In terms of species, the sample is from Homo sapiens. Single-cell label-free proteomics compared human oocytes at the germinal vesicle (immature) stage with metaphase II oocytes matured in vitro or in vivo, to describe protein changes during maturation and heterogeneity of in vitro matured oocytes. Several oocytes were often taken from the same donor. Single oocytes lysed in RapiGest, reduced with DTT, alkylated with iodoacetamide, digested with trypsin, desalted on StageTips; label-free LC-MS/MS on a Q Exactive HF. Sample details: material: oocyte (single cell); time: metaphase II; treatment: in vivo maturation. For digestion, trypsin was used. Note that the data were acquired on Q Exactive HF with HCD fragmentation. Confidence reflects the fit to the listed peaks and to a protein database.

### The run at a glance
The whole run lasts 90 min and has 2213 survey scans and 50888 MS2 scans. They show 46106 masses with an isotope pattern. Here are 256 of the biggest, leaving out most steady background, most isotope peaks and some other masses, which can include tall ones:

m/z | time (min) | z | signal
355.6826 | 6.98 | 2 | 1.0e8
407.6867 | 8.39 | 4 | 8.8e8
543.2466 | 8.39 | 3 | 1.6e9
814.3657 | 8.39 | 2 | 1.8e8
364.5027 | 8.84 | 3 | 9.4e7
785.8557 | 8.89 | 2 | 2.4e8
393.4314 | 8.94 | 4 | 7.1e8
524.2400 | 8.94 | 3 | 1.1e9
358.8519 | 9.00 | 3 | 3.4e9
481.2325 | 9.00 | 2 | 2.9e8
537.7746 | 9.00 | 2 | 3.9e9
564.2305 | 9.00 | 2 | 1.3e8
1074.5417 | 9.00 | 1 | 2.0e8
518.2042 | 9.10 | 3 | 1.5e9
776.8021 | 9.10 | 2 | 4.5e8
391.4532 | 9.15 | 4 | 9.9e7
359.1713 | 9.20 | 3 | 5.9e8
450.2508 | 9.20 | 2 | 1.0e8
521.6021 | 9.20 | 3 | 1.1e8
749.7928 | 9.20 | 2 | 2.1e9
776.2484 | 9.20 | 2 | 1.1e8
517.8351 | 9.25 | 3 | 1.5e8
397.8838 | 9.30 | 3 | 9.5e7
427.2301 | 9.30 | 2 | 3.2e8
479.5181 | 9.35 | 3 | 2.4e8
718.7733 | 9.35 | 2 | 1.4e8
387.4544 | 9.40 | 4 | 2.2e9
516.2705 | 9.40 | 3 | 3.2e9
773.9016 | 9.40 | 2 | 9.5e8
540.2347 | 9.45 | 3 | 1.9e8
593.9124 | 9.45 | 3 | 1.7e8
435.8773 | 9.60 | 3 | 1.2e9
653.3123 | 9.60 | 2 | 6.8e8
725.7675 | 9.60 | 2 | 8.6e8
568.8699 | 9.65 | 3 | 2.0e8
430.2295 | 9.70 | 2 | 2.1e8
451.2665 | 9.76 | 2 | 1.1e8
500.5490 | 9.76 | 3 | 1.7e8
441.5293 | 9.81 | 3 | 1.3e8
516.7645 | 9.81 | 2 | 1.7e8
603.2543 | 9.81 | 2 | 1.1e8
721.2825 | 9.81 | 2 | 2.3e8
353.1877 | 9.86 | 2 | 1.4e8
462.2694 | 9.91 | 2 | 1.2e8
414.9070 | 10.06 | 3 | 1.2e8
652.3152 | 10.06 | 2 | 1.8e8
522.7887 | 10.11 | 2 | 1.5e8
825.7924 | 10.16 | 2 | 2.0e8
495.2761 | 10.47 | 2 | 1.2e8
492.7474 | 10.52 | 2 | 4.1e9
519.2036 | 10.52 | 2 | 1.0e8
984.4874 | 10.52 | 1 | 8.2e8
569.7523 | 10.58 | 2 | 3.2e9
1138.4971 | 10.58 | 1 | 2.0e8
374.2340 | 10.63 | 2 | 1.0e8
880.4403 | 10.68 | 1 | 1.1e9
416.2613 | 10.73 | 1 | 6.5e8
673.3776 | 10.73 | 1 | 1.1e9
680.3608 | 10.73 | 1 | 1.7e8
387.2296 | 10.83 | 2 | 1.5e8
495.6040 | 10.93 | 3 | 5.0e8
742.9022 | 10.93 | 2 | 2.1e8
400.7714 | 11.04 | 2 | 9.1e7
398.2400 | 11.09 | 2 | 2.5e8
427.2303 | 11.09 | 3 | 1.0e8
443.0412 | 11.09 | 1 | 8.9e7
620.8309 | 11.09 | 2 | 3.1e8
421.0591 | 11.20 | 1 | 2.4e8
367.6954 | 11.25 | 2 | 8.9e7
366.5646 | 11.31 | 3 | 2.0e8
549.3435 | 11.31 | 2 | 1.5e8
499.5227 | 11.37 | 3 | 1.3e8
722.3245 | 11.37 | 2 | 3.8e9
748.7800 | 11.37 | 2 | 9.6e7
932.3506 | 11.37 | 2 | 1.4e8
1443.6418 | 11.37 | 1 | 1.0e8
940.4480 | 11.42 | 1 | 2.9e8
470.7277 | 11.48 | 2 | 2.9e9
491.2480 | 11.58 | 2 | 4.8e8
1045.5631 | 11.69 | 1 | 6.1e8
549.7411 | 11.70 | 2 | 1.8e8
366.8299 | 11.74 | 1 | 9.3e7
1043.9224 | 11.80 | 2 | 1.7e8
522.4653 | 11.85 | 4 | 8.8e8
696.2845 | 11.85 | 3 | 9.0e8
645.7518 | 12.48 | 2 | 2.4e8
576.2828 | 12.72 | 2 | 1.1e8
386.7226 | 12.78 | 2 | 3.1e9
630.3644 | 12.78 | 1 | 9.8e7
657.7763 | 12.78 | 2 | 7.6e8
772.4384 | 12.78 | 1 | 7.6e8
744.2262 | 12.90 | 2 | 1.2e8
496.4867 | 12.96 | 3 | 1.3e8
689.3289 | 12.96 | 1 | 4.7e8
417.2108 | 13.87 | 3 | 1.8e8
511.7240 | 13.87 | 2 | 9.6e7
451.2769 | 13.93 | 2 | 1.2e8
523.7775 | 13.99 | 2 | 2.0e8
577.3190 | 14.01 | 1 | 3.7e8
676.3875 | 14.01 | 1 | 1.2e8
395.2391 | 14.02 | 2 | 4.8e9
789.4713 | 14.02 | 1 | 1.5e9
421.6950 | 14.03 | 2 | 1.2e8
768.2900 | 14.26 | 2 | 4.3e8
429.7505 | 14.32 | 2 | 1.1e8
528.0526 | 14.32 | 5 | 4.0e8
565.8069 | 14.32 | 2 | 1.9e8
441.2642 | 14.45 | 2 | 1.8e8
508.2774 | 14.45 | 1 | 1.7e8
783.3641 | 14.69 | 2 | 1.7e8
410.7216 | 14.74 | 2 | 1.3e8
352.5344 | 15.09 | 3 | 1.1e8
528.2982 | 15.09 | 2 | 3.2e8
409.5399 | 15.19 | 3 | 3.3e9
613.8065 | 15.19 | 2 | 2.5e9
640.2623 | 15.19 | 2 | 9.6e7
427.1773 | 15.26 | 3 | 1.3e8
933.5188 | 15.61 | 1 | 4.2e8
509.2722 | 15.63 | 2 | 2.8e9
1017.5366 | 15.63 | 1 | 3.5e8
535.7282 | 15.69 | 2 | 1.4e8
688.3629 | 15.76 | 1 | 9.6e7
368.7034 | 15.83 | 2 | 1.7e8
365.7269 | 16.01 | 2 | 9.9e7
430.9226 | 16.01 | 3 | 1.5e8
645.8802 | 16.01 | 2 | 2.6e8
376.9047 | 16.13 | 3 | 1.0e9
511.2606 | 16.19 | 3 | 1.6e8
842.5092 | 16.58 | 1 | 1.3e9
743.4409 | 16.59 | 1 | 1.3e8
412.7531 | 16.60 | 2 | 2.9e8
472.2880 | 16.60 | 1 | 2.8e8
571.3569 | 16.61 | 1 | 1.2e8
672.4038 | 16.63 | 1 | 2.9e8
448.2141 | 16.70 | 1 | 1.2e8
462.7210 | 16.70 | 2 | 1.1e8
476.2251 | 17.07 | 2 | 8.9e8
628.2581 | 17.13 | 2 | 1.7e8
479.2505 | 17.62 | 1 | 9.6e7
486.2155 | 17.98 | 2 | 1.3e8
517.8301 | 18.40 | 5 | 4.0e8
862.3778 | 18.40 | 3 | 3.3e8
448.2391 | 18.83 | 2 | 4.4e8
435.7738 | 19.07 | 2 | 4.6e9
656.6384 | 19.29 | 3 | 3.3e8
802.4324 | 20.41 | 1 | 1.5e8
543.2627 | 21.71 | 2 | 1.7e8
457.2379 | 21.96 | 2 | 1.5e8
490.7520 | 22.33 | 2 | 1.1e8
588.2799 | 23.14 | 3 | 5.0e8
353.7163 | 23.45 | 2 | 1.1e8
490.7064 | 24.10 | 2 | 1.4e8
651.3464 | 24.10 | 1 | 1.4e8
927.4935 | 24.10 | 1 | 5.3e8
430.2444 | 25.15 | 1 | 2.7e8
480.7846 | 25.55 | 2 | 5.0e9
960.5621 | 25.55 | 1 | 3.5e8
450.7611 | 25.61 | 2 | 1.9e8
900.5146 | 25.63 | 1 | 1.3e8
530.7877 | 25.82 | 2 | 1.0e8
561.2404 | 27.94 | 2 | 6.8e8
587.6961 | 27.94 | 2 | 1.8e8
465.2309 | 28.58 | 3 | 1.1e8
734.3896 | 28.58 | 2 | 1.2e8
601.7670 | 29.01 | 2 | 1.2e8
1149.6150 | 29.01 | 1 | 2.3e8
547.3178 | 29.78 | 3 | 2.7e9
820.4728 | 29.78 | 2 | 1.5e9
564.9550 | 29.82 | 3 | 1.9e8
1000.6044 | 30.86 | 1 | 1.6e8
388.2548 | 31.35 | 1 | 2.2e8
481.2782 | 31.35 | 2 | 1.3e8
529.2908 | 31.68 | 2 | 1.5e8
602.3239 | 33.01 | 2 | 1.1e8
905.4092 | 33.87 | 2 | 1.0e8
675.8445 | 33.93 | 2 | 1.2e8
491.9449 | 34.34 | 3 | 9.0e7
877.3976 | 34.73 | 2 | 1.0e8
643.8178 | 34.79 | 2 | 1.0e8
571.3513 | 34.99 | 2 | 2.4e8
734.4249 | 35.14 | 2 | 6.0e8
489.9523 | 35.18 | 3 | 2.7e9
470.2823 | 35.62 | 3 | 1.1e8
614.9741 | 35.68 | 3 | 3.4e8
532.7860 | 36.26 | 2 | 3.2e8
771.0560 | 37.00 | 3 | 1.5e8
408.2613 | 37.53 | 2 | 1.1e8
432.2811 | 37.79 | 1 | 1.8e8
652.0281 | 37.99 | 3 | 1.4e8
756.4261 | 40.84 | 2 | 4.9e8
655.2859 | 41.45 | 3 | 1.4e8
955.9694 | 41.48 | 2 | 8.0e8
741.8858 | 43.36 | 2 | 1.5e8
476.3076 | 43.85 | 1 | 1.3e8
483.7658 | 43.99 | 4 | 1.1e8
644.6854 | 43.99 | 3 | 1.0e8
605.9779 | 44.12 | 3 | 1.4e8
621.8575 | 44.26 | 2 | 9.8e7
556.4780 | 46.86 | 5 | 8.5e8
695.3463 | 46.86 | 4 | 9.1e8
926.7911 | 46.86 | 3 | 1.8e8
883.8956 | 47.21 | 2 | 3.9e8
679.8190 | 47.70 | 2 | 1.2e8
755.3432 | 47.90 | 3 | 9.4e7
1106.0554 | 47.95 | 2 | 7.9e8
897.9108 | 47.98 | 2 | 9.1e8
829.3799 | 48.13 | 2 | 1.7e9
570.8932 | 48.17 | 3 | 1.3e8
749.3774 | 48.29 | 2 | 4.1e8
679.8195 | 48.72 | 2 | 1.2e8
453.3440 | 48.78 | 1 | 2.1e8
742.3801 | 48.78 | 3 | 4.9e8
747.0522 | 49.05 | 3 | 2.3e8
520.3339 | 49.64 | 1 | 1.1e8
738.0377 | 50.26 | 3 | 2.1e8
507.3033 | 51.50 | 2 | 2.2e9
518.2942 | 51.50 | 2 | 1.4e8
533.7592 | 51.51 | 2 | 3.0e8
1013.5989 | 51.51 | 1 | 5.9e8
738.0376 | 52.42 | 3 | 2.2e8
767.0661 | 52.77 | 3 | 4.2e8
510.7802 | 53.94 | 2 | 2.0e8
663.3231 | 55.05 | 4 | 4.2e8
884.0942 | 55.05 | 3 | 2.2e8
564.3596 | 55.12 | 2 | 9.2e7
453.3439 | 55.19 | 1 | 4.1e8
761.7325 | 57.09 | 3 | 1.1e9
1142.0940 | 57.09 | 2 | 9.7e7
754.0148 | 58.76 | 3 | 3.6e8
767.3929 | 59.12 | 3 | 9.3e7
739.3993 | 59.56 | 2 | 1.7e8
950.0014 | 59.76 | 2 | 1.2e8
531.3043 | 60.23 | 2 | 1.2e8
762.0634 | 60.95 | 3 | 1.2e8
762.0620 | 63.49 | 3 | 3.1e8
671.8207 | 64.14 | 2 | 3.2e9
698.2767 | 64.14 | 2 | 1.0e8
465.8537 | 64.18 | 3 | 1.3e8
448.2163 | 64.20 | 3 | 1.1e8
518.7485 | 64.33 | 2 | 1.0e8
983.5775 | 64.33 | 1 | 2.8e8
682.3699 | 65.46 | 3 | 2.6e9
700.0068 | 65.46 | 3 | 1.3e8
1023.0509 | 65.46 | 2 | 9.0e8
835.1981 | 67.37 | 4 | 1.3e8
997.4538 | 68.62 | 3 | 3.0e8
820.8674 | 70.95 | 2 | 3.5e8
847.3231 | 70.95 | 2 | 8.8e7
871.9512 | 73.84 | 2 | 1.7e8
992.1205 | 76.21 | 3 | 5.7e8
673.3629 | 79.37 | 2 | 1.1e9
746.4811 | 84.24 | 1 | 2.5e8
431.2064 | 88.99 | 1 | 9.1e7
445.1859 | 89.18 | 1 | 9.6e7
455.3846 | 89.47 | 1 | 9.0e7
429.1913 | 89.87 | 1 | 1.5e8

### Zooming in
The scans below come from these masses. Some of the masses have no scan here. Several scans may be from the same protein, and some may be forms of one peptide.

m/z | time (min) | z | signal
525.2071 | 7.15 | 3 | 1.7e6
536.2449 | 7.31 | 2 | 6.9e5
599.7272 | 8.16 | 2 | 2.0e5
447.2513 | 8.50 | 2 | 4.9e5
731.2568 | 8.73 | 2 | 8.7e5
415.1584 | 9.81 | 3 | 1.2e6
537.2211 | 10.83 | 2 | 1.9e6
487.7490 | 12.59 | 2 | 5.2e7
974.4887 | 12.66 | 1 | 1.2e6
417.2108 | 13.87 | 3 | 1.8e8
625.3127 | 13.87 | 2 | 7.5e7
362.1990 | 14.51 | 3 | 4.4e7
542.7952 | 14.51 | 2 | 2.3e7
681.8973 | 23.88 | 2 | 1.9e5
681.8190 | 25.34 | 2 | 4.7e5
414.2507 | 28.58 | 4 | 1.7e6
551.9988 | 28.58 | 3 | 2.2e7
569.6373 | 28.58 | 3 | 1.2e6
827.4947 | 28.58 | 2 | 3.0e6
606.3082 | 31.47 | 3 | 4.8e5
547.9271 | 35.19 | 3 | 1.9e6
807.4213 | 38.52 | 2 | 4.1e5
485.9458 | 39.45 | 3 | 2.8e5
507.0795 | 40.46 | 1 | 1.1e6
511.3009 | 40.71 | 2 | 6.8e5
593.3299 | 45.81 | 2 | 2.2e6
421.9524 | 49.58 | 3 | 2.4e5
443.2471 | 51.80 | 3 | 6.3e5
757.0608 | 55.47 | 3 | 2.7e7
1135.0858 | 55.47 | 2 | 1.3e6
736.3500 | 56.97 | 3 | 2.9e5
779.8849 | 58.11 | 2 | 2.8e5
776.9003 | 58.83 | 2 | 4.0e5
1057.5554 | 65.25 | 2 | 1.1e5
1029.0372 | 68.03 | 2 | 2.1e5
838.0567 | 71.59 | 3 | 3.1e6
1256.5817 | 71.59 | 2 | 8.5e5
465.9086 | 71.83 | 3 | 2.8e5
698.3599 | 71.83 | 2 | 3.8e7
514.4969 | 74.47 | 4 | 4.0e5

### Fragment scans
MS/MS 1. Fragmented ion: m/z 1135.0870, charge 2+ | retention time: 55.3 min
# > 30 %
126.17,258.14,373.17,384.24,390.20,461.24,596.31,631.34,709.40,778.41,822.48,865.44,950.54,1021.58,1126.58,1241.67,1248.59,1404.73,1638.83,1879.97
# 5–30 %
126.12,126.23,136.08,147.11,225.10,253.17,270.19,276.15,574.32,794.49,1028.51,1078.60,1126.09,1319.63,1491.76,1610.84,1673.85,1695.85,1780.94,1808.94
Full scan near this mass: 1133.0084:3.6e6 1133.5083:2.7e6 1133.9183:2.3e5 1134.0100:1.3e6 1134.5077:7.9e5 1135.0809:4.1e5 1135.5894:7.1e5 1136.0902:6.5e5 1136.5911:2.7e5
Peak annotations: 596.31: b5; 390.20: y3; 461.24: y4; 631.34: y6; 822.48: b7; 1126.58: p-NH3^2; 950.54: b8; 865.44: y8; 373.17: y3-NH3; 1021.58: b9; 1404.73: b12; 1241.67: b11; 778.41: y7; 384.24: b3; 1638.83: b14; 1879.97: b17; 709.40: b6; 258.14: y2-H2O; 1248.59: y11; 1491.76: b13; 253.17: b2-NH3; 1808.94: b16; 1028.51: y9; 276.15: y2; 1319.63: y12; 270.19: b2; 1673.85: y15; 147.11: y1; 1078.60: b10; 574.32: y5; 1610.84: a14; 136.08: imm Y; 1695.85: b15; 1780.94: a16; 794.49: a7
Call: LRNPDLIQAGYYSFGLANEK
Probability: 99%

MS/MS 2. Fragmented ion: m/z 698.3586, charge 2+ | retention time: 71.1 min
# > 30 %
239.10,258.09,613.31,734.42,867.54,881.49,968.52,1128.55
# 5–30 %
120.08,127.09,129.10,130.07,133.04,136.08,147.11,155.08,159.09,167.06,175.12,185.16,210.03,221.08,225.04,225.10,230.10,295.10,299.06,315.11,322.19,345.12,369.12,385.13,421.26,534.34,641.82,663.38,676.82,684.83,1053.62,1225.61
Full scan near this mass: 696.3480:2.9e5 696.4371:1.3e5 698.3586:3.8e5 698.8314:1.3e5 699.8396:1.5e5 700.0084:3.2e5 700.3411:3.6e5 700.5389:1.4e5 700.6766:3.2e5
Peak annotations: 968.52: y8; 613.31: y10^2; 734.42: y6; 881.49: y7; 1128.55: y9; 258.09: int(PC[Carbamidomethyl]); 120.08: imm F; 230.10: int(PC[Carbamidomethyl]-CO); 663.38: y5; 322.19: y2; 175.12: y1; 534.34: y4; 133.04: imm C(cam); 315.11: int(GPC[Carbamidomethyl]); 345.12: int(PC[Carbamidomethyl]S); 421.26: y3; 127.09: int(GP-CO); 641.82: y11^2; 1225.61: y10; 155.08: int(GP)
Call: LGPC[Carbamidomethyl]SFAELVFR
Probability: 99%

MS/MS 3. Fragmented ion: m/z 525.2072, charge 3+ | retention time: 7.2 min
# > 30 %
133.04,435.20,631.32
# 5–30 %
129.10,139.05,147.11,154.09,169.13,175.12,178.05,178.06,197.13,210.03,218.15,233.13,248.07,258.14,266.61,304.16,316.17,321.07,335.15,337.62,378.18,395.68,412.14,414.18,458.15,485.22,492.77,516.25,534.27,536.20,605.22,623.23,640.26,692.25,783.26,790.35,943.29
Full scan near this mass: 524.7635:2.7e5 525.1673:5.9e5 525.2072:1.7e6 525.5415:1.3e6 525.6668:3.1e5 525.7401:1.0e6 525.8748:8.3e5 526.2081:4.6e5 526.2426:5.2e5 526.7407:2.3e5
Peak annotations: 631.32: y6; 133.04: imm C(cam); 435.20: y4; 129.10: y1-H2O; 534.27: y5; 316.17: y6^2; 623.23: b5; 147.11: y1; 783.26: b6; 536.20: b4; 605.22: b5-H2O; 485.22: int(PVGC[Carbamidomethyl]A); 943.29: b7; 218.15: y2; 414.18: int(C[Carbamidomethyl]PVG); 378.18: y3
Call: KSC[Carbamidomethyl]C[Carbamidomethyl]SC[Carbamidomethyl]C[Carbamidomethyl]PVGC[Carbamidomethyl]AK
Probability: 99%

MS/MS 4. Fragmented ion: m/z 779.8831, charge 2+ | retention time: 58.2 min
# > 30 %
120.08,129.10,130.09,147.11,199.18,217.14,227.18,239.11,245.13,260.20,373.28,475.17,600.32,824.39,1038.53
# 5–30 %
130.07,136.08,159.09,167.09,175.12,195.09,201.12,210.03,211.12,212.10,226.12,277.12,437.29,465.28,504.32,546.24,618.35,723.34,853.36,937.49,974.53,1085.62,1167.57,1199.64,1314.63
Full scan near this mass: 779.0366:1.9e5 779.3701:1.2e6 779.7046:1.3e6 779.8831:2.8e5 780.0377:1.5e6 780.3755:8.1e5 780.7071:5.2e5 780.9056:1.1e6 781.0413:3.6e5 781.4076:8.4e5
Peak annotations: 120.08: imm F; 217.14: a2; 824.39: y8; 245.13: b2; 1038.53: y10; 937.49: y9; 723.34: y7; 1314.63: y12; 175.12: y1; 1167.57: y11
Call: MLFETLTCSSGTLR
Probability: 99%

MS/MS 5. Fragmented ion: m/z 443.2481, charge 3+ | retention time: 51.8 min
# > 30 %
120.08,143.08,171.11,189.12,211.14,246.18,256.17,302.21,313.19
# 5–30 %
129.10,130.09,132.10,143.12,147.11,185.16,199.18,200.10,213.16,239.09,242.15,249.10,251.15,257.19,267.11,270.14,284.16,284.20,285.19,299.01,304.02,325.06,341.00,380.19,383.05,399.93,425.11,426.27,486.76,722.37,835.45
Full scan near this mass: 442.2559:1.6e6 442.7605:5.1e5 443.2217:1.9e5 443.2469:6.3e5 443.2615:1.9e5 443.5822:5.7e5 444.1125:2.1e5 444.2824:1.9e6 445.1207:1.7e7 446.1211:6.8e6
Peak annotations: 120.08: imm F; 246.18: y2; 147.11: y1; 129.10: y1-H2O; 380.19: int(LEH); 130.09: y1-NH3; 199.18: a2; 722.37: y6; 835.45: y7; 486.76: y8^2
Call: LLEHLFDVDVK
Probability: 99%

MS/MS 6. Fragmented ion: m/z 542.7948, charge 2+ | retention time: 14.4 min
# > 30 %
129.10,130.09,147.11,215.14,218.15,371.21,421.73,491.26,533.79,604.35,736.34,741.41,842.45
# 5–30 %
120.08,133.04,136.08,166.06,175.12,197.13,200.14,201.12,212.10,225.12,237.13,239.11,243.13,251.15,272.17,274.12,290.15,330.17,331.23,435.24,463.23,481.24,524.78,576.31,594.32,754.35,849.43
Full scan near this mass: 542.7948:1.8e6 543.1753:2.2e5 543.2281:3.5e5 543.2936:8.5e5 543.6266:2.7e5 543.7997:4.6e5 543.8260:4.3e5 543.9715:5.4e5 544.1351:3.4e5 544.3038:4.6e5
Peak annotations: 215.14: a2; 129.10: y1-H2O; 147.11: y1; 130.09: y1-NH3; 604.35: y5; 533.79: p-H2O^2; 371.21: y6^2; 218.15: y2; 842.45: y7; 421.73: y7^2; 491.26: y4; 741.41: y6; 736.34: b6-H2O; 463.23: b4-H2O; 243.13: b2; 754.35: b6; 576.31: b5-H2O; 239.11: int(TH); 849.43: b7-H2O; 201.12: y2-NH3; 274.12: int(LC[Carbamidomethyl]); 200.14: y2-H2O; 225.12: b2-H2O; 594.32: b5; 481.24: b4; 331.23: y3; 133.04: imm C(cam); 251.15: int(HL)
Call: ELTHLC[Carbamidomethyl]LAK
Probability: 99%

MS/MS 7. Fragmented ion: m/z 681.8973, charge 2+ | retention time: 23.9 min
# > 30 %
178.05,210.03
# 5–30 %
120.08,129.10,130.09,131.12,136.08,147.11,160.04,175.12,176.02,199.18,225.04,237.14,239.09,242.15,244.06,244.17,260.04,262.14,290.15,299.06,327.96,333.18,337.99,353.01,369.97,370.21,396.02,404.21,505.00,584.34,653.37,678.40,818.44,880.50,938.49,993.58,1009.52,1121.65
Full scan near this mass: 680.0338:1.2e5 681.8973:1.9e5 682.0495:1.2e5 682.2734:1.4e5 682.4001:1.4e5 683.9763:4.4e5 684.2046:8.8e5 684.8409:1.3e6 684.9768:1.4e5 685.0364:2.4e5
Peak annotations: 175.12: y1; 242.15: b2; 880.50: y7; 993.58: y8; 1121.65: y9; 370.21: b3; 653.37: y5
Call: LQQIQVHVLER
Probability: 90%

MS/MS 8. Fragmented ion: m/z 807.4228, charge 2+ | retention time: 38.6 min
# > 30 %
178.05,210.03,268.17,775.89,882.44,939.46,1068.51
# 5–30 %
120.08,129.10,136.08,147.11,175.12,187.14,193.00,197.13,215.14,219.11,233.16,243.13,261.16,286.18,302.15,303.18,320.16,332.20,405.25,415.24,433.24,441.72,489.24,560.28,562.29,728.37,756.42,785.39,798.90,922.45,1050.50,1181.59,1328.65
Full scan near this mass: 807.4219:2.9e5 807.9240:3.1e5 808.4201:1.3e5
Peak annotations: 939.46: y10; 882.44: y9; 1068.51: y11; 268.17: b3-H2O; 1181.59: y12; 197.13: b2-H2O; 120.08: imm F; 433.24: b4; 405.25: a4; 728.37: y7; 320.16: int(TAF); 303.18: y2; 175.12: y1; 215.14: b2; 489.24: y4; 243.13: int(LE); 219.11: int(AF); 785.39: y8; 286.18: b3; 261.16: int(FL); 441.72: y9^2; 1050.50: y11-H2O; 233.16: int(FL-CO); 415.24: b4-H2O; 560.28: y5; 332.20: int(AFL); 302.15: int(TAF-H2O); 1328.65: y13; 187.14: a2
Call: LTAFLEGPGPAAGEQR
Probability: 99%

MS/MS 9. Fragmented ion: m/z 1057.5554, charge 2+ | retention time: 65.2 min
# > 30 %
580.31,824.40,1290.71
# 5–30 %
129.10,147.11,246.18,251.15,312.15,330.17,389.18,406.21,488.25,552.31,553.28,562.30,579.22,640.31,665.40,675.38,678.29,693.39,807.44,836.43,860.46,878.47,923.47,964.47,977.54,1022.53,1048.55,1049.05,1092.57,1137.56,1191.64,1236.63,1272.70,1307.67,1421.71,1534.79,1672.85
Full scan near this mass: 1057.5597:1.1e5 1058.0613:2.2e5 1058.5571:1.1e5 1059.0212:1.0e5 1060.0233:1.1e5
Peak annotations: 824.40: y7; 580.31: b5; 1290.71: b12; 693.39: b6; 1421.71: y13; 1137.56: y10; 923.47: y8; 406.21: y3; 552.31: a5; 1191.64: b11; 1049.05: p-NH3^2; 389.18: y3-NH3; 878.47: b8; 1534.79: y14; 1092.57: b10; 836.43: y15^2; 1022.53: y9; 562.30: b5-H2O; 977.54: b9; 1236.63: y11; 1048.55: p-H2O^2; 1307.67: y12; 251.15: int(LH); 678.29: int(PSSFC[Carbamidomethyl]V); 1272.70: b12-H2O; 312.15: b3-H2O; 807.44: b7; 675.38: b6-H2O; 579.22: int(PSSFC[Carbamidomethyl]); 553.28: y4; 147.11: y1; 665.40: a6; 330.17: b3; 640.31: y5; 129.10: y1-H2O; 860.46: b8-H2O; 246.18: y2
Call: EISLHLNAVDVVPSSFC[Carbamidomethyl]VK
Probability: 99%

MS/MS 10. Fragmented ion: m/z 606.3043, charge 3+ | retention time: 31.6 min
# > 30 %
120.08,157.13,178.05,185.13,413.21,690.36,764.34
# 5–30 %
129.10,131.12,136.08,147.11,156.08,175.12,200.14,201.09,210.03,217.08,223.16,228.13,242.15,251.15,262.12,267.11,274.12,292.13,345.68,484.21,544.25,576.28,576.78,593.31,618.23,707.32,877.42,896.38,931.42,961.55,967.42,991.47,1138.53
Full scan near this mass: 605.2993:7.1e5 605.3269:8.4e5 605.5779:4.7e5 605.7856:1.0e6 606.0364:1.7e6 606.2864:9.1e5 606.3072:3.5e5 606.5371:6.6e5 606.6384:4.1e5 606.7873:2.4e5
Peak annotations: 690.36: y6; 345.68: y6^2; 242.15: b2; 593.31: y5; 175.12: y1; 931.42: b8; 576.28: y5-NH3
Call: LQMEKGEDPVPTCLTR
Probability: 90%

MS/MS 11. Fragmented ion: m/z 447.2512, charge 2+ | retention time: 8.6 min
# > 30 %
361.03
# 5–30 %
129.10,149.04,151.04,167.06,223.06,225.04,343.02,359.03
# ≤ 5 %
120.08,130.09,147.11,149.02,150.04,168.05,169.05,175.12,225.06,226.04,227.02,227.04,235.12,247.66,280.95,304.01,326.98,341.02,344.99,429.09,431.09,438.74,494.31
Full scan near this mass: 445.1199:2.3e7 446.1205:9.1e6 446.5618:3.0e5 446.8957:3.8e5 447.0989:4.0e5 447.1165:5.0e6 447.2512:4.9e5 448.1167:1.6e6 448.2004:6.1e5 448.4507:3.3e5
Peak annotations: 175.12: y1; 120.08: imm F; 438.74: p-NH3^2
Call: RSFQSLR
Probability: 60%

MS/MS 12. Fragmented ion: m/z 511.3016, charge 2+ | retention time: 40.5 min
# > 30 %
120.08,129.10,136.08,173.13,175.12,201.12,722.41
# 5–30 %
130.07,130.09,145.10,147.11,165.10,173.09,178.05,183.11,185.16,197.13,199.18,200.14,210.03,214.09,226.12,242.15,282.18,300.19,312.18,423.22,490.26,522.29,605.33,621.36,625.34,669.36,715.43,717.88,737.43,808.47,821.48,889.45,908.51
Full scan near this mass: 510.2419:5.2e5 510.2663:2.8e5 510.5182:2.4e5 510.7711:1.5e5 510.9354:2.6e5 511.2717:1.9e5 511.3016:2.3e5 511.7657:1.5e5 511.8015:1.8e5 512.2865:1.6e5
Peak annotations: 120.08: imm F; 129.10: y1-H2O; 201.12: b2; 173.13: a2; 722.41: y6; 423.22: y3; 147.11: y1; 821.48: y7; 908.51: y8; 621.36: y5; 522.29: y4; 130.09: y1-NH3; 183.11: b2-H2O; 282.18: b3-H2O; 300.19: b3
Call: LSVTVVFEK
Probability: 99%

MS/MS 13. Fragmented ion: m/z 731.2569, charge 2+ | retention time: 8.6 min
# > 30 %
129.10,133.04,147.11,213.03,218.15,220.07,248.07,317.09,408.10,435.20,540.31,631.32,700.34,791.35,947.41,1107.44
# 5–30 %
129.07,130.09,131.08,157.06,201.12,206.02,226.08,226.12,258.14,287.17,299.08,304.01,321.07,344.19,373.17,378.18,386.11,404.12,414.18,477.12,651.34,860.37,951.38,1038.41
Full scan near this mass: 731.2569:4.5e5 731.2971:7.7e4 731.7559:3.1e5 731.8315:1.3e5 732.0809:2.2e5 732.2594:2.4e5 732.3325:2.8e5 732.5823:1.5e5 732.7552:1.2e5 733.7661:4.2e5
Peak annotations: no ion series assigned
Call: none found

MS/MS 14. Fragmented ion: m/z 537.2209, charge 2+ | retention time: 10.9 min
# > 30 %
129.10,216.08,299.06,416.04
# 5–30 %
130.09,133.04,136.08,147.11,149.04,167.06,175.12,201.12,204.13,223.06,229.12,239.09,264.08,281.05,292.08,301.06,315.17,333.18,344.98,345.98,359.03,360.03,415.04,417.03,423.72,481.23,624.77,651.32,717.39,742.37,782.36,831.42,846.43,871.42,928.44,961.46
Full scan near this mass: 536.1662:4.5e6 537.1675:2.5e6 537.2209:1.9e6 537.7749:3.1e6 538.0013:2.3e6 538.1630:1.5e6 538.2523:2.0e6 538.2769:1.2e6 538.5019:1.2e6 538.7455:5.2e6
Peak annotations: 782.36: y6; 651.32: y5; 136.08: imm Y; 264.08: a2; 292.08: b2; 175.12: y1; 133.04: a1
Call: C[Carbamidomethyl]MMAQYNR
Probability: 90%

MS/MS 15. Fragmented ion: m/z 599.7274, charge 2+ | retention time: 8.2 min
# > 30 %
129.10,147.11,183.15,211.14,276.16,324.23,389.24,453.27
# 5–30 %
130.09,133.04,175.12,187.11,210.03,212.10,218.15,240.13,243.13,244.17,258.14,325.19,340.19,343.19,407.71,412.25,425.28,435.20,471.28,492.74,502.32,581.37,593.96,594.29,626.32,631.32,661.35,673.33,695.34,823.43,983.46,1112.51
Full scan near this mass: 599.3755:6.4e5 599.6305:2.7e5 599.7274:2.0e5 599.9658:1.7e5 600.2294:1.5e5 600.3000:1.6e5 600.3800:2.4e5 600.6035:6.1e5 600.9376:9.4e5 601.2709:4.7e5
Compared with scan 3, this peptide measures about 375.16 Da lighter. Recurring here: that scan's y1, y2, y4 and y6.
Peak annotations: 129.10: y1-H2O; 147.11: y1; 133.04: a1; 631.32: y6; 218.15: y2; 130.09: y1-NH3; 435.20: y4
Call: C[Carbamidomethyl]SC[Carbamidomethyl]C[Carbamidomethyl]PVGC[Carbamidomethyl]AK
Probability: 85%

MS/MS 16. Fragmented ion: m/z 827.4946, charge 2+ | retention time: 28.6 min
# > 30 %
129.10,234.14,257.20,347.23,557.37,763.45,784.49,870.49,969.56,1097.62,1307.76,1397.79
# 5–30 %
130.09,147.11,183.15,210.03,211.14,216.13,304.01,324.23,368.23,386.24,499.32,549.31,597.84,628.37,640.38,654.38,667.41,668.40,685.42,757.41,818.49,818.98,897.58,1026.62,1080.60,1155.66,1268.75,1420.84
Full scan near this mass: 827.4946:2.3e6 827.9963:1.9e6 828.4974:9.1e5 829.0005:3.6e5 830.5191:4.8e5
Peak annotations: 557.37: y5; 234.14: y2; 129.10: y1-H2O; 1097.62: b9; 347.23: y3; 969.56: b8; 1397.79: y12; 784.49: y7; 257.20: b2; 1307.76: b11; 870.49: b7; 763.45: y13^2; 1155.66: y10; 1026.62: y9; 668.40: y6-NH3; 628.37: b5; 211.14: int(PI); 183.15: int(PI-CO); 147.11: y1; 1420.84: b12; 897.58: y8; 654.38: b11^2; 597.84: b10^2; 757.41: b6; 549.31: b9^2; 818.98: p-NH3^2; 1268.75: y11; 499.32: b4; 685.42: y6; 386.24: b3; 368.23: b3-H2O; 130.09: y1-NH3; 216.13: y2-H2O; 324.23: int(PII); 818.49: p-H2O^2; 1080.60: b9-NH3; 667.41: y6-H2O
Call: KKELEEIVQPIISK
Probability: 99%

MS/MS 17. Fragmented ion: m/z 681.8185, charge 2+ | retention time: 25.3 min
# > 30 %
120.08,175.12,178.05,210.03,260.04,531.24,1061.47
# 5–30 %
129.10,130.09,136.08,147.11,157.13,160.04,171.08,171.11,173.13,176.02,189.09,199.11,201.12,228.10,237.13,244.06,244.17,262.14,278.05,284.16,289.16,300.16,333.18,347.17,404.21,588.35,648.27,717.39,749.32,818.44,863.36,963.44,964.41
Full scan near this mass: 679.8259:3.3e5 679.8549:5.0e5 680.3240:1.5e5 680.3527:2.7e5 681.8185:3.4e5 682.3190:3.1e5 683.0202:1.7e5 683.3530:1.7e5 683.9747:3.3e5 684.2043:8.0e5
Peak annotations: 1061.47: y9; 531.24: y9^2; 175.12: y1; 347.17: y3; 964.41: y8; 189.09: b2; 863.36: y7; 284.16: b3-H2O; 749.32: y6; 648.27: y5; 171.08: b2-H2O
Call: TSLPTNTWDGDR
Probability: 99%

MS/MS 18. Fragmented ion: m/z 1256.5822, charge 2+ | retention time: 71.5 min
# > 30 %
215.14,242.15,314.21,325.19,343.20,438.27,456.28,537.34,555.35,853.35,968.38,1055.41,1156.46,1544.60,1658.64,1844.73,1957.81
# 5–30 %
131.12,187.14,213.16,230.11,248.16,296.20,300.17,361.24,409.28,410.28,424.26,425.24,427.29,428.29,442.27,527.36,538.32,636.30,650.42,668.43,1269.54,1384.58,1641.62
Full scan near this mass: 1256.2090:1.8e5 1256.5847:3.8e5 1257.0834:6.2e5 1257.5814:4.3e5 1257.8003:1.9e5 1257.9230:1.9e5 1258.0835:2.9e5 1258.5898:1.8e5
Peak annotations: 853.35: y7; 343.20: b3; 1156.46: y10; 1658.64: y14; 1844.73: y15; 325.19: b3-H2O; 242.15: b2; 314.21: int(TLV); 438.27: b4-H2O; 1957.81: y16; 1055.41: y9; 555.35: b5; 456.28: b4; 215.14: int(TL); 1544.60: y13; 537.34: b5-H2O; 968.38: y8; 1384.58: y12; 1269.54: y11; 442.27: int(QTLV); 427.29: int(TLVL); 636.30: y5; 296.20: int(TLV-H2O); 248.16: y2; 650.42: b6-H2O; 668.43: b6; 527.36: a5; 213.16: int(LV); 361.24: y3; 428.29: a4; 538.32: b5-NH3; 1641.62: y14-NH3; 187.14: int(TL-CO); 300.17: int(LW); 230.11: int(QT)
Call: LQTLVLWNC[Carbamidomethyl]DITSDGC[Carbamidomethyl]C[Carbamidomethyl]DLTK
Probability: 99%

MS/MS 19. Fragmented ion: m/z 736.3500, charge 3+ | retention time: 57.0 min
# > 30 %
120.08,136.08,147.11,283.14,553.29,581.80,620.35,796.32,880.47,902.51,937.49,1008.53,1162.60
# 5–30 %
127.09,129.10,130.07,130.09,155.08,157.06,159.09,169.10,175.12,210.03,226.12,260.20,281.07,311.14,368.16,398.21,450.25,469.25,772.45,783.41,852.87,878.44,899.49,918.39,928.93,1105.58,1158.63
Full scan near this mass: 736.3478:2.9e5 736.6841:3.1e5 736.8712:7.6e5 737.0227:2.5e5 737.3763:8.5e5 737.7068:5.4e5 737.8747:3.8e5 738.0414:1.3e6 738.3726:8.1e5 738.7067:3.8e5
Peak annotations: 136.08: imm Y; 120.08: imm F; 147.11: y1; 129.10: y1-H2O; 450.25: y8^2; 899.49: y8; 130.09: y1-NH3; 281.07: b2; 398.21: y3
Call: C[Pyro-carbamidomethyl]HFTSLSSEYLSTSLLHNK
Probability: 40%

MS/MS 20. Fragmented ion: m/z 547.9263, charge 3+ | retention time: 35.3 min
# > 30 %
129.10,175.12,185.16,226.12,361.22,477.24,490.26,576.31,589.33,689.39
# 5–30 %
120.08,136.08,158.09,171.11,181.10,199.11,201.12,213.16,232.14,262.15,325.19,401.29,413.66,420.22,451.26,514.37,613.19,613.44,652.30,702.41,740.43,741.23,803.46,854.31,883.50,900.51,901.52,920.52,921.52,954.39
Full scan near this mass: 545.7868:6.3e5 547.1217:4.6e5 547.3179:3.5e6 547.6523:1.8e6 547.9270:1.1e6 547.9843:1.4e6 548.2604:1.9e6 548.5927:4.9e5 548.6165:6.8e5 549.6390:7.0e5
Peak annotations: 477.24: y5; 576.31: y6; 175.12: y1; 689.39: y7; 854.31: b7; 741.23: b6; 420.22: y4; 199.11: b2-NH3; 158.09: y1-NH3
Call: KSDIDEIVLVGGSTR with an iron(III) ion in place of three protons (+52.911 Da); the site is not settled
Probability: 90%

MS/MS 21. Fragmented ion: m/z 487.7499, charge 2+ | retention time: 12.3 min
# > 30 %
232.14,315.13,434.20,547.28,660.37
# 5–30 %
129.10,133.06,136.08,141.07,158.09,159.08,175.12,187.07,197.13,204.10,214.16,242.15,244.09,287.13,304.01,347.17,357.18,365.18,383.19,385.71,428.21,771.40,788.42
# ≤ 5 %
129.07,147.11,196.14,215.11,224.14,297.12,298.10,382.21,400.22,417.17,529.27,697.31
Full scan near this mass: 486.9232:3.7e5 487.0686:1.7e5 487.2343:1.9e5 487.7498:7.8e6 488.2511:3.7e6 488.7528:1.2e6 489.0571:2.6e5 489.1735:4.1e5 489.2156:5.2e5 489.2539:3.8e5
Peak annotations: 547.28: y5; 660.37: y6; 315.13: b3; 244.09: int(NE); 141.07: int(AS-H2O); 159.08: int(AS); 771.40: y7-H2O; 428.21: b4; 175.12: y1; 287.13: a3; 357.18: int(NEL); 158.09: a2; 297.12: b3-H2O; 298.10: b3-NH3; 529.27: y5-H2O; 400.22: a4
Call: ANELASDVR
Probability: 90%

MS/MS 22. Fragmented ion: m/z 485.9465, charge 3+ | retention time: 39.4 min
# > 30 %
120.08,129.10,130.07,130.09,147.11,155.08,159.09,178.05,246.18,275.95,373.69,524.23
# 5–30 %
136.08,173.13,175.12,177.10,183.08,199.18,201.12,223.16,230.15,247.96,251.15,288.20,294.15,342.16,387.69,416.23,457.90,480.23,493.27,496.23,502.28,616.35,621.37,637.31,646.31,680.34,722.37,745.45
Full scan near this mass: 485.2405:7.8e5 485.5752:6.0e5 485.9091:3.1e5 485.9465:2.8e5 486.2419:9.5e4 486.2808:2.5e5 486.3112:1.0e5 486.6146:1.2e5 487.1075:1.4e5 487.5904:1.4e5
Relative to scan 5, this peptide measures about 128.10 Da heavier. Shared peaks include that scan's y1, y2 and y6.
Peak annotations: 129.10: y1-H2O; 120.08: imm F; 246.18: y2; 147.11: y1; 130.09: y1-NH3; 621.37: b5; 722.37: y6; 493.27: int(LLEH)
Call: KLLEHLFDVDVK
Probability: 90%

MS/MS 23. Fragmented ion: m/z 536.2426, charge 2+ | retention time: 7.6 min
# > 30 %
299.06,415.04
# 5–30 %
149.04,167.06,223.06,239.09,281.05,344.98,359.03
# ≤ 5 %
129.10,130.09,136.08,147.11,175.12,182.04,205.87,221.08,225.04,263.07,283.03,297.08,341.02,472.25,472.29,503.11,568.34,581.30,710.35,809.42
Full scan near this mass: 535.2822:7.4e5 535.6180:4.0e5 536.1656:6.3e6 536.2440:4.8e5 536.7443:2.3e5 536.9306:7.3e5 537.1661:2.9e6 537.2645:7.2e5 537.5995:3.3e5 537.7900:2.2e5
Peak annotations: 136.08: imm Y; 263.07: b2; 175.12: y1; 809.42: y6; 710.35: y5; 581.30: y4
Call: DM[Oxidation]VEYKDR
Probability: 90%

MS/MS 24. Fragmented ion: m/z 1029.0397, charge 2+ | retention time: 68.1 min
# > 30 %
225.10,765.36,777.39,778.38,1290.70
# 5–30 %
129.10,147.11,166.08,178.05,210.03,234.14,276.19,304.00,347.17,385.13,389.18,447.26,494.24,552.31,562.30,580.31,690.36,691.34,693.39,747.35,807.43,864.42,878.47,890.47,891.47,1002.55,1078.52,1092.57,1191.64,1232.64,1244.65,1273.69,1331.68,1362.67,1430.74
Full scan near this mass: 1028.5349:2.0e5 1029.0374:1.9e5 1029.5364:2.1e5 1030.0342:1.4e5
Against scan 9, the neutral mass is about 57.03 Da lighter. Recurring here: that scan's b5, b6, b8, b10, b11, b12 and y1.
Peak annotations: 1290.70: b12; 1191.64: b11; 580.31: b5; 693.39: b6; 1092.57: b10; 878.47: b8; 129.10: y1-H2O; 1232.64: y12-H2O; 147.11: y1; 562.30: b5-H2O; 552.31: a5
Call: EISLHLNAVDVVPSSFCVK
Probability: 90%

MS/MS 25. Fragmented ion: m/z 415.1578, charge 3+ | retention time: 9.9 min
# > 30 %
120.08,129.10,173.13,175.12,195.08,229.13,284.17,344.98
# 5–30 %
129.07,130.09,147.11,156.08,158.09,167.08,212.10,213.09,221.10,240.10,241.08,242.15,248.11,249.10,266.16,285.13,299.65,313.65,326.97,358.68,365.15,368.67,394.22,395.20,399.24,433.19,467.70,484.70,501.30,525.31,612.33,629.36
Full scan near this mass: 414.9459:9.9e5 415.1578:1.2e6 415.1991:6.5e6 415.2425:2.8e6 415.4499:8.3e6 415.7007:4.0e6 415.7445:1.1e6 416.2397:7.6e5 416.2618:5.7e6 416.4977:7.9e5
Peak annotations: no ion series assigned
Call: none found

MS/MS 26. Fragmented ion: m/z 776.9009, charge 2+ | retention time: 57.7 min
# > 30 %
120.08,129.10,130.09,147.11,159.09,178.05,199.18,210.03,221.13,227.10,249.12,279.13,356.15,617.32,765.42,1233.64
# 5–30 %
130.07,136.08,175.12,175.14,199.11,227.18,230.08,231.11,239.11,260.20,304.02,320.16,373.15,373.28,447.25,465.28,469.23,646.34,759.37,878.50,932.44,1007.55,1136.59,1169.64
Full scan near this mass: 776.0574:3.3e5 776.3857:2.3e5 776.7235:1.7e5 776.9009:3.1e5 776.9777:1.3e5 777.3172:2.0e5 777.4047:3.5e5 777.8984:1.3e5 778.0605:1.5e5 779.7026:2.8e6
Peak annotations: 249.12: b2; 147.11: y1; 221.13: a2; 120.08: imm F; 130.09: y1-NH3; 129.10: y1-H2O; 617.32: y11^2; 765.42: y7; 227.10: int(PE); 356.15: int(PEE); 1233.64: y11; 199.11: int(PE-CO); 878.50: y8; 231.11: b2-H2O; 1007.55: y9; 320.16: b3; 1169.64: y11-CH4SO; 1136.59: y10; 469.23: int(PEEI)
Call: TFAPEEISAM[Oxidation]VLTK
Probability: 98%

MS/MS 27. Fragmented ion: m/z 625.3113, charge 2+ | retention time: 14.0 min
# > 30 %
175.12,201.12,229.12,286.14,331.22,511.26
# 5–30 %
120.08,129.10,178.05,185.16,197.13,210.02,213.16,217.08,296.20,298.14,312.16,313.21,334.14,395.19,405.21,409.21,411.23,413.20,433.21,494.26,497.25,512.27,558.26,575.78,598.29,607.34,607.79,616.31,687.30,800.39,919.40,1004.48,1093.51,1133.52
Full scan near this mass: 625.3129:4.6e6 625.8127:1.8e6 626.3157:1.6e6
Peak annotations: 511.26: y8^2; 331.22: y2; 175.12: y1; 201.12: a2; 229.12: b2; 286.14: b3; 575.78: y9^2; 1004.48: y8-NH3; 313.21: y2-H2O; 687.30: y5-NH3; 405.21: a4; 120.08: imm F; 800.39: y6-NH3; 558.26: y4-NH3; 616.31: p-H2O^2; 334.14: int(EGF); 919.40: b8; 433.21: b4; 1133.52: y9-NH3; 409.21: y6^2
Call: VEGFLEEDRR
Probability: 99%

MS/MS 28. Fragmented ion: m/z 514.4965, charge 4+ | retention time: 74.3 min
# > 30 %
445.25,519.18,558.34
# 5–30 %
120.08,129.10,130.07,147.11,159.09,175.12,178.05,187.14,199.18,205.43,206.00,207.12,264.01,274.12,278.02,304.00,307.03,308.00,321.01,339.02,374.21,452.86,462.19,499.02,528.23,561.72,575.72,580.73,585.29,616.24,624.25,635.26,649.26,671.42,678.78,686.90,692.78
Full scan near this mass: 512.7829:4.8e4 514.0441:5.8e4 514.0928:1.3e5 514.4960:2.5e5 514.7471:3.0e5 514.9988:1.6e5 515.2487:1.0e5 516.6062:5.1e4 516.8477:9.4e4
Peak annotations: 558.34: y5; 445.25: y4; 692.78: b11^2; 671.42: y6; 175.12: y1; 374.21: y3; 274.12: a2; 159.09: imm W; 585.29: y15^3
Call: DWPELQDDIPHILAQAR with a calcium ion in place of two protons (+37.947 Da) (unlocalised)
Probability: 40%

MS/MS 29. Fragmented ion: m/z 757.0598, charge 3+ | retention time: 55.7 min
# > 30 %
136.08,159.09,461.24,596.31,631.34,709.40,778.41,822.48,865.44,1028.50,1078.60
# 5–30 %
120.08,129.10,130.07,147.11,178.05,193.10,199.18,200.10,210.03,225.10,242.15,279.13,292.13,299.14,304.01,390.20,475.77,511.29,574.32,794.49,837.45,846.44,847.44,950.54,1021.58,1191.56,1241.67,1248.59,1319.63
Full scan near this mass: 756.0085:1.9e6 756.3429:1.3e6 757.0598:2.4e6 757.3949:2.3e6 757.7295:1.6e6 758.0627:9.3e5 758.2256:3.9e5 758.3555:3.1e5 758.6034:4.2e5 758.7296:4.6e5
The same neutral mass as scan 1, in a different charge state and at about the same time. The peaks in common include scan 1's y4, y5, y6, y7, y8, y9, y11 and y12.
Peak annotations: 136.08: imm Y; 709.40: b6; 865.44: y8; 822.48: b7; 631.34: y6; 1028.50: y9; 1078.60: b10; 596.31: b5; 778.41: y7; 461.24: y4; 390.20: y3; 120.08: imm F; 1248.59: y11; 950.54: b8; 1319.63: y12; 794.49: a7; 1241.67: b11; 147.11: y1; 129.10: y1-H2O; 242.15: int(IQ); 511.29: b9^2; 1191.56: y10; 475.77: b8^2; 1021.58: b9; 574.32: y5; 200.10: int(QA); 292.13: int(AGY)
Call: LRNPDLIQAGYYSFGLANEK
Probability: 99%

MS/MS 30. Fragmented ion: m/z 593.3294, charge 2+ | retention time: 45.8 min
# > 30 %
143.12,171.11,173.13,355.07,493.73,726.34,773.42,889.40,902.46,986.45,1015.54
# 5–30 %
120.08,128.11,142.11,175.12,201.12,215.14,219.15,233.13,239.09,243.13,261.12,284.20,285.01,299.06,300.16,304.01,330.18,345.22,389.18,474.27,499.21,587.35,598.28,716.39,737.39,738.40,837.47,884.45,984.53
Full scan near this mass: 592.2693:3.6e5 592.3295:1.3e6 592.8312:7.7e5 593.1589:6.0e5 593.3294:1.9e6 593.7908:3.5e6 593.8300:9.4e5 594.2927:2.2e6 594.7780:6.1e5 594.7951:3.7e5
Peak annotations: 773.42: y7; 902.46: y8; 143.12: a2; 171.11: b2; 1015.54: y9; 345.22: y3; 587.35: y5; 175.12: y1; 284.20: b3; 474.27: y4; 884.45: y8-H2O; 716.39: y6; 300.16: int(LEG)
Call: GILEGELEGIR
Probability: 99%

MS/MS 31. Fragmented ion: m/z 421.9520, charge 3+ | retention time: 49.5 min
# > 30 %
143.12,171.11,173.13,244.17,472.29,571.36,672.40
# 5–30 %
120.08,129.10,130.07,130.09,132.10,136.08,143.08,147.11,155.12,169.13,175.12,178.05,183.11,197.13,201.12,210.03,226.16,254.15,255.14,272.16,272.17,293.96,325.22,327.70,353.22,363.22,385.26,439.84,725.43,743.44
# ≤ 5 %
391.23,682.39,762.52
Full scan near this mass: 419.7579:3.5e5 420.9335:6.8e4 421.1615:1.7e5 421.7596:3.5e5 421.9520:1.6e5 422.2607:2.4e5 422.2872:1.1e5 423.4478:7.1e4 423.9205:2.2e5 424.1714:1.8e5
Peak annotations: 132.10: y1; 129.10: b2^2; 325.22: b6^2; 762.52: b7
Call: KKPVPVLLGSLL
Probability: 55%
Runners-up: KPVPVLLGSLLK (10%)
The fragments do not clearly separate these candidates.

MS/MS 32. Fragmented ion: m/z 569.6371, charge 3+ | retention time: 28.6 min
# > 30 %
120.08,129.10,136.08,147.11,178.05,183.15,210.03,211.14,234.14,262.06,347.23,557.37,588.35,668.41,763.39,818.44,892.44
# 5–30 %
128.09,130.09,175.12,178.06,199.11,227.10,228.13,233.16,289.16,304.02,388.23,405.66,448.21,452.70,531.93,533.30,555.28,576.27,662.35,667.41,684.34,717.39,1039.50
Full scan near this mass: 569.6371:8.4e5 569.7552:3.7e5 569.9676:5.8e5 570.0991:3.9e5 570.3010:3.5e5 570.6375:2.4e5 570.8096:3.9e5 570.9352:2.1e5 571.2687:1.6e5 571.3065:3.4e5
Peak annotations: 129.10: b2^2; 557.37: y5; 147.11: y1; 234.14: y2; 347.23: y3; 130.09: y1-NH3; 405.66: b6^2; 667.41: y6-H2O
Call: KKELEEIVQPIISK plus an iron(III) ion in place of three protons (+52.911 Da), site not determined
Probability: 40%

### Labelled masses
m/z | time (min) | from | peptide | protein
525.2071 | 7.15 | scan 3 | KSC[Carbamidomethyl]C[Carbamidomethyl]SC[Carbamidomethyl]C[Carbamidomethyl]PVGC[Carbamidomethyl]AK | MT1X (or a close relative)
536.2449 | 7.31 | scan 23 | DM[Oxidation]VEYKDR | AFM
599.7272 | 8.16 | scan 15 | C[Carbamidomethyl]SC[Carbamidomethyl]C[Carbamidomethyl]PVGC[Carbamidomethyl]AK | MT1X (or a close relative)
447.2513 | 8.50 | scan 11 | RSFQSLR (uncertain) | MTMR3, if the peptide is right
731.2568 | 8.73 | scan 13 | unlabelled | -
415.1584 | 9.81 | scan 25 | unlabelled | -
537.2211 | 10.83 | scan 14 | C[Carbamidomethyl]MMAQYNR | STIP1
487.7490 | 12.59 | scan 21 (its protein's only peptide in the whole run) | ANELASDVR | NRAP (rests on one peptide)
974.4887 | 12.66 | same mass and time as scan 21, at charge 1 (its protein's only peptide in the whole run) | ANELASDVR | NRAP (rests on one peptide)
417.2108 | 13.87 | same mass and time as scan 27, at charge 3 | VEGFLEEDRR | NLRP2 (or a close relative)
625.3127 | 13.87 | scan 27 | VEGFLEEDRR | NLRP2 (or a close relative)
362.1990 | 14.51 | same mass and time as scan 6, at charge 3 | ELTHLC[Carbamidomethyl]LAK | NLRP2
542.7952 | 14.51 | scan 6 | ELTHLC[Carbamidomethyl]LAK | NLRP2
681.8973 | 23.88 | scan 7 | LQQIQVHVLER | OVCH1
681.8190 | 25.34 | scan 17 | TSLPTNTWDGDR | NLRP14
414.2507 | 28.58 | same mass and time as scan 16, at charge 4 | KKELEEIVQPIISK | HSPA5
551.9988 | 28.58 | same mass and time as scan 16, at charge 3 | KKELEEIVQPIISK | HSPA5
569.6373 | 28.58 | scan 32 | KKELEEIVQPIISK plus an iron(III) ion in place of three protons (+52.911 Da), site not determined (only a guess) | HSPA5, if the peptide is right
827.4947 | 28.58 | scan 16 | KKELEEIVQPIISK | HSPA5
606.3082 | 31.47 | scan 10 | LQMEKGEDPVPTCLTR | NLRP2 (or a close relative)
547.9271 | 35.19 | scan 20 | KSDIDEIVLVGGSTR with an iron(III) ion in place of three protons (+52.911 Da) (unlocalised) | HSPA5
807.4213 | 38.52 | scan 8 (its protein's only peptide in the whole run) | LTAFLEGPGPAAGEQR | ZAR1 (rests on one peptide)
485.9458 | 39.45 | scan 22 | KLLEHLFDVDVK | NLRP14
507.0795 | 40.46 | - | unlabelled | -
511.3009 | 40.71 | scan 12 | LSVTVVFEK | NLRP14
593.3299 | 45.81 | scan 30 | GILEGELEGIR | GCAT
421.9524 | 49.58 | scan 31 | KKPVPVLLGSLL (uncertain) | NLRP2 (or a close relative), if the peptide is right
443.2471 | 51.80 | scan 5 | LLEHLFDVDVK | NLRP14
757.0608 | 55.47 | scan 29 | LRNPDLIQAGYYSFGLANEK | NLRP2
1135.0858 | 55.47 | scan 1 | LRNPDLIQAGYYSFGLANEK | NLRP2
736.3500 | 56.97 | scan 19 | C[Pyro-carbamidomethyl]HFTSLSSEYLSTSLLHNK (only a guess) | NLRP14, if the peptide is right
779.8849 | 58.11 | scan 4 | MLFETLTCSSGTLR | NLRP2
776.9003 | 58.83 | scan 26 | TFAPEEISAM[Oxidation]VLTK | HSPA5
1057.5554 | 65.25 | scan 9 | EISLHLNAVDVVPSSFC[Carbamidomethyl]VK | NLRP2
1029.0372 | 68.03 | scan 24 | EISLHLNAVDVVPSSFCVK | NLRP2
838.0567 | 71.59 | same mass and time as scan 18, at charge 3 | LQTLVLWNC[Carbamidomethyl]DITSDGC[Carbamidomethyl]C[Carbamidomethyl]DLTK | NLRP2
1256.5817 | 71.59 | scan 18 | LQTLVLWNC[Carbamidomethyl]DITSDGC[Carbamidomethyl]C[Carbamidomethyl]DLTK | NLRP2
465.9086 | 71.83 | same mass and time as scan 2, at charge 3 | LGPC[Carbamidomethyl]SFAELVFR | NLRP2
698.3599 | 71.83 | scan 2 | LGPC[Carbamidomethyl]SFAELVFR | NLRP2
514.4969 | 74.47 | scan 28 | DWPELQDDIPHILAQAR and a calcium ion in place of two protons (+37.947 Da), position not fixed by the fragments (only a guess) | NLRP2, if the peptide is right

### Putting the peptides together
- Scans 1, 2, 4, 6, 9, 10, 18, 24, 27 and 29: 8 peptides of NACHT, LRR and PYD domains-containing protein 2 (NLRP2, Q9NX02). These scans cover residues 253-264, 356-365, 410-425, 545-564, 627-645, 869-877, 899-919 and 1001-1014 of its 1062 residues. 2 of the peptides could also come from a close relative. Scans 28 and 31 may belong here too.
- Scans 3 and 15: 2 peptides of Metallothionein-1X (MT1X, P80297). These scans cover residues 31-43 of its 61 residues. Each could also come from a close relative.
- Scans 5, 12, 17 and 22: 4 peptides of NACHT, LRR and PYD domains-containing protein 14 (NLRP14, Q86W24). These scans cover residues 160-171, 633-641 and 646-657 of its 1093 residues. Scan 19 may belong here too.
- Scans 16, 20 and 26: 3 peptides of Endoplasmic reticulum chaperone BiP (HSPA5, P11021). These scans cover residues 139-152, 353-367 and 620-633 of its 654 residues. Scan 32 may belong here too.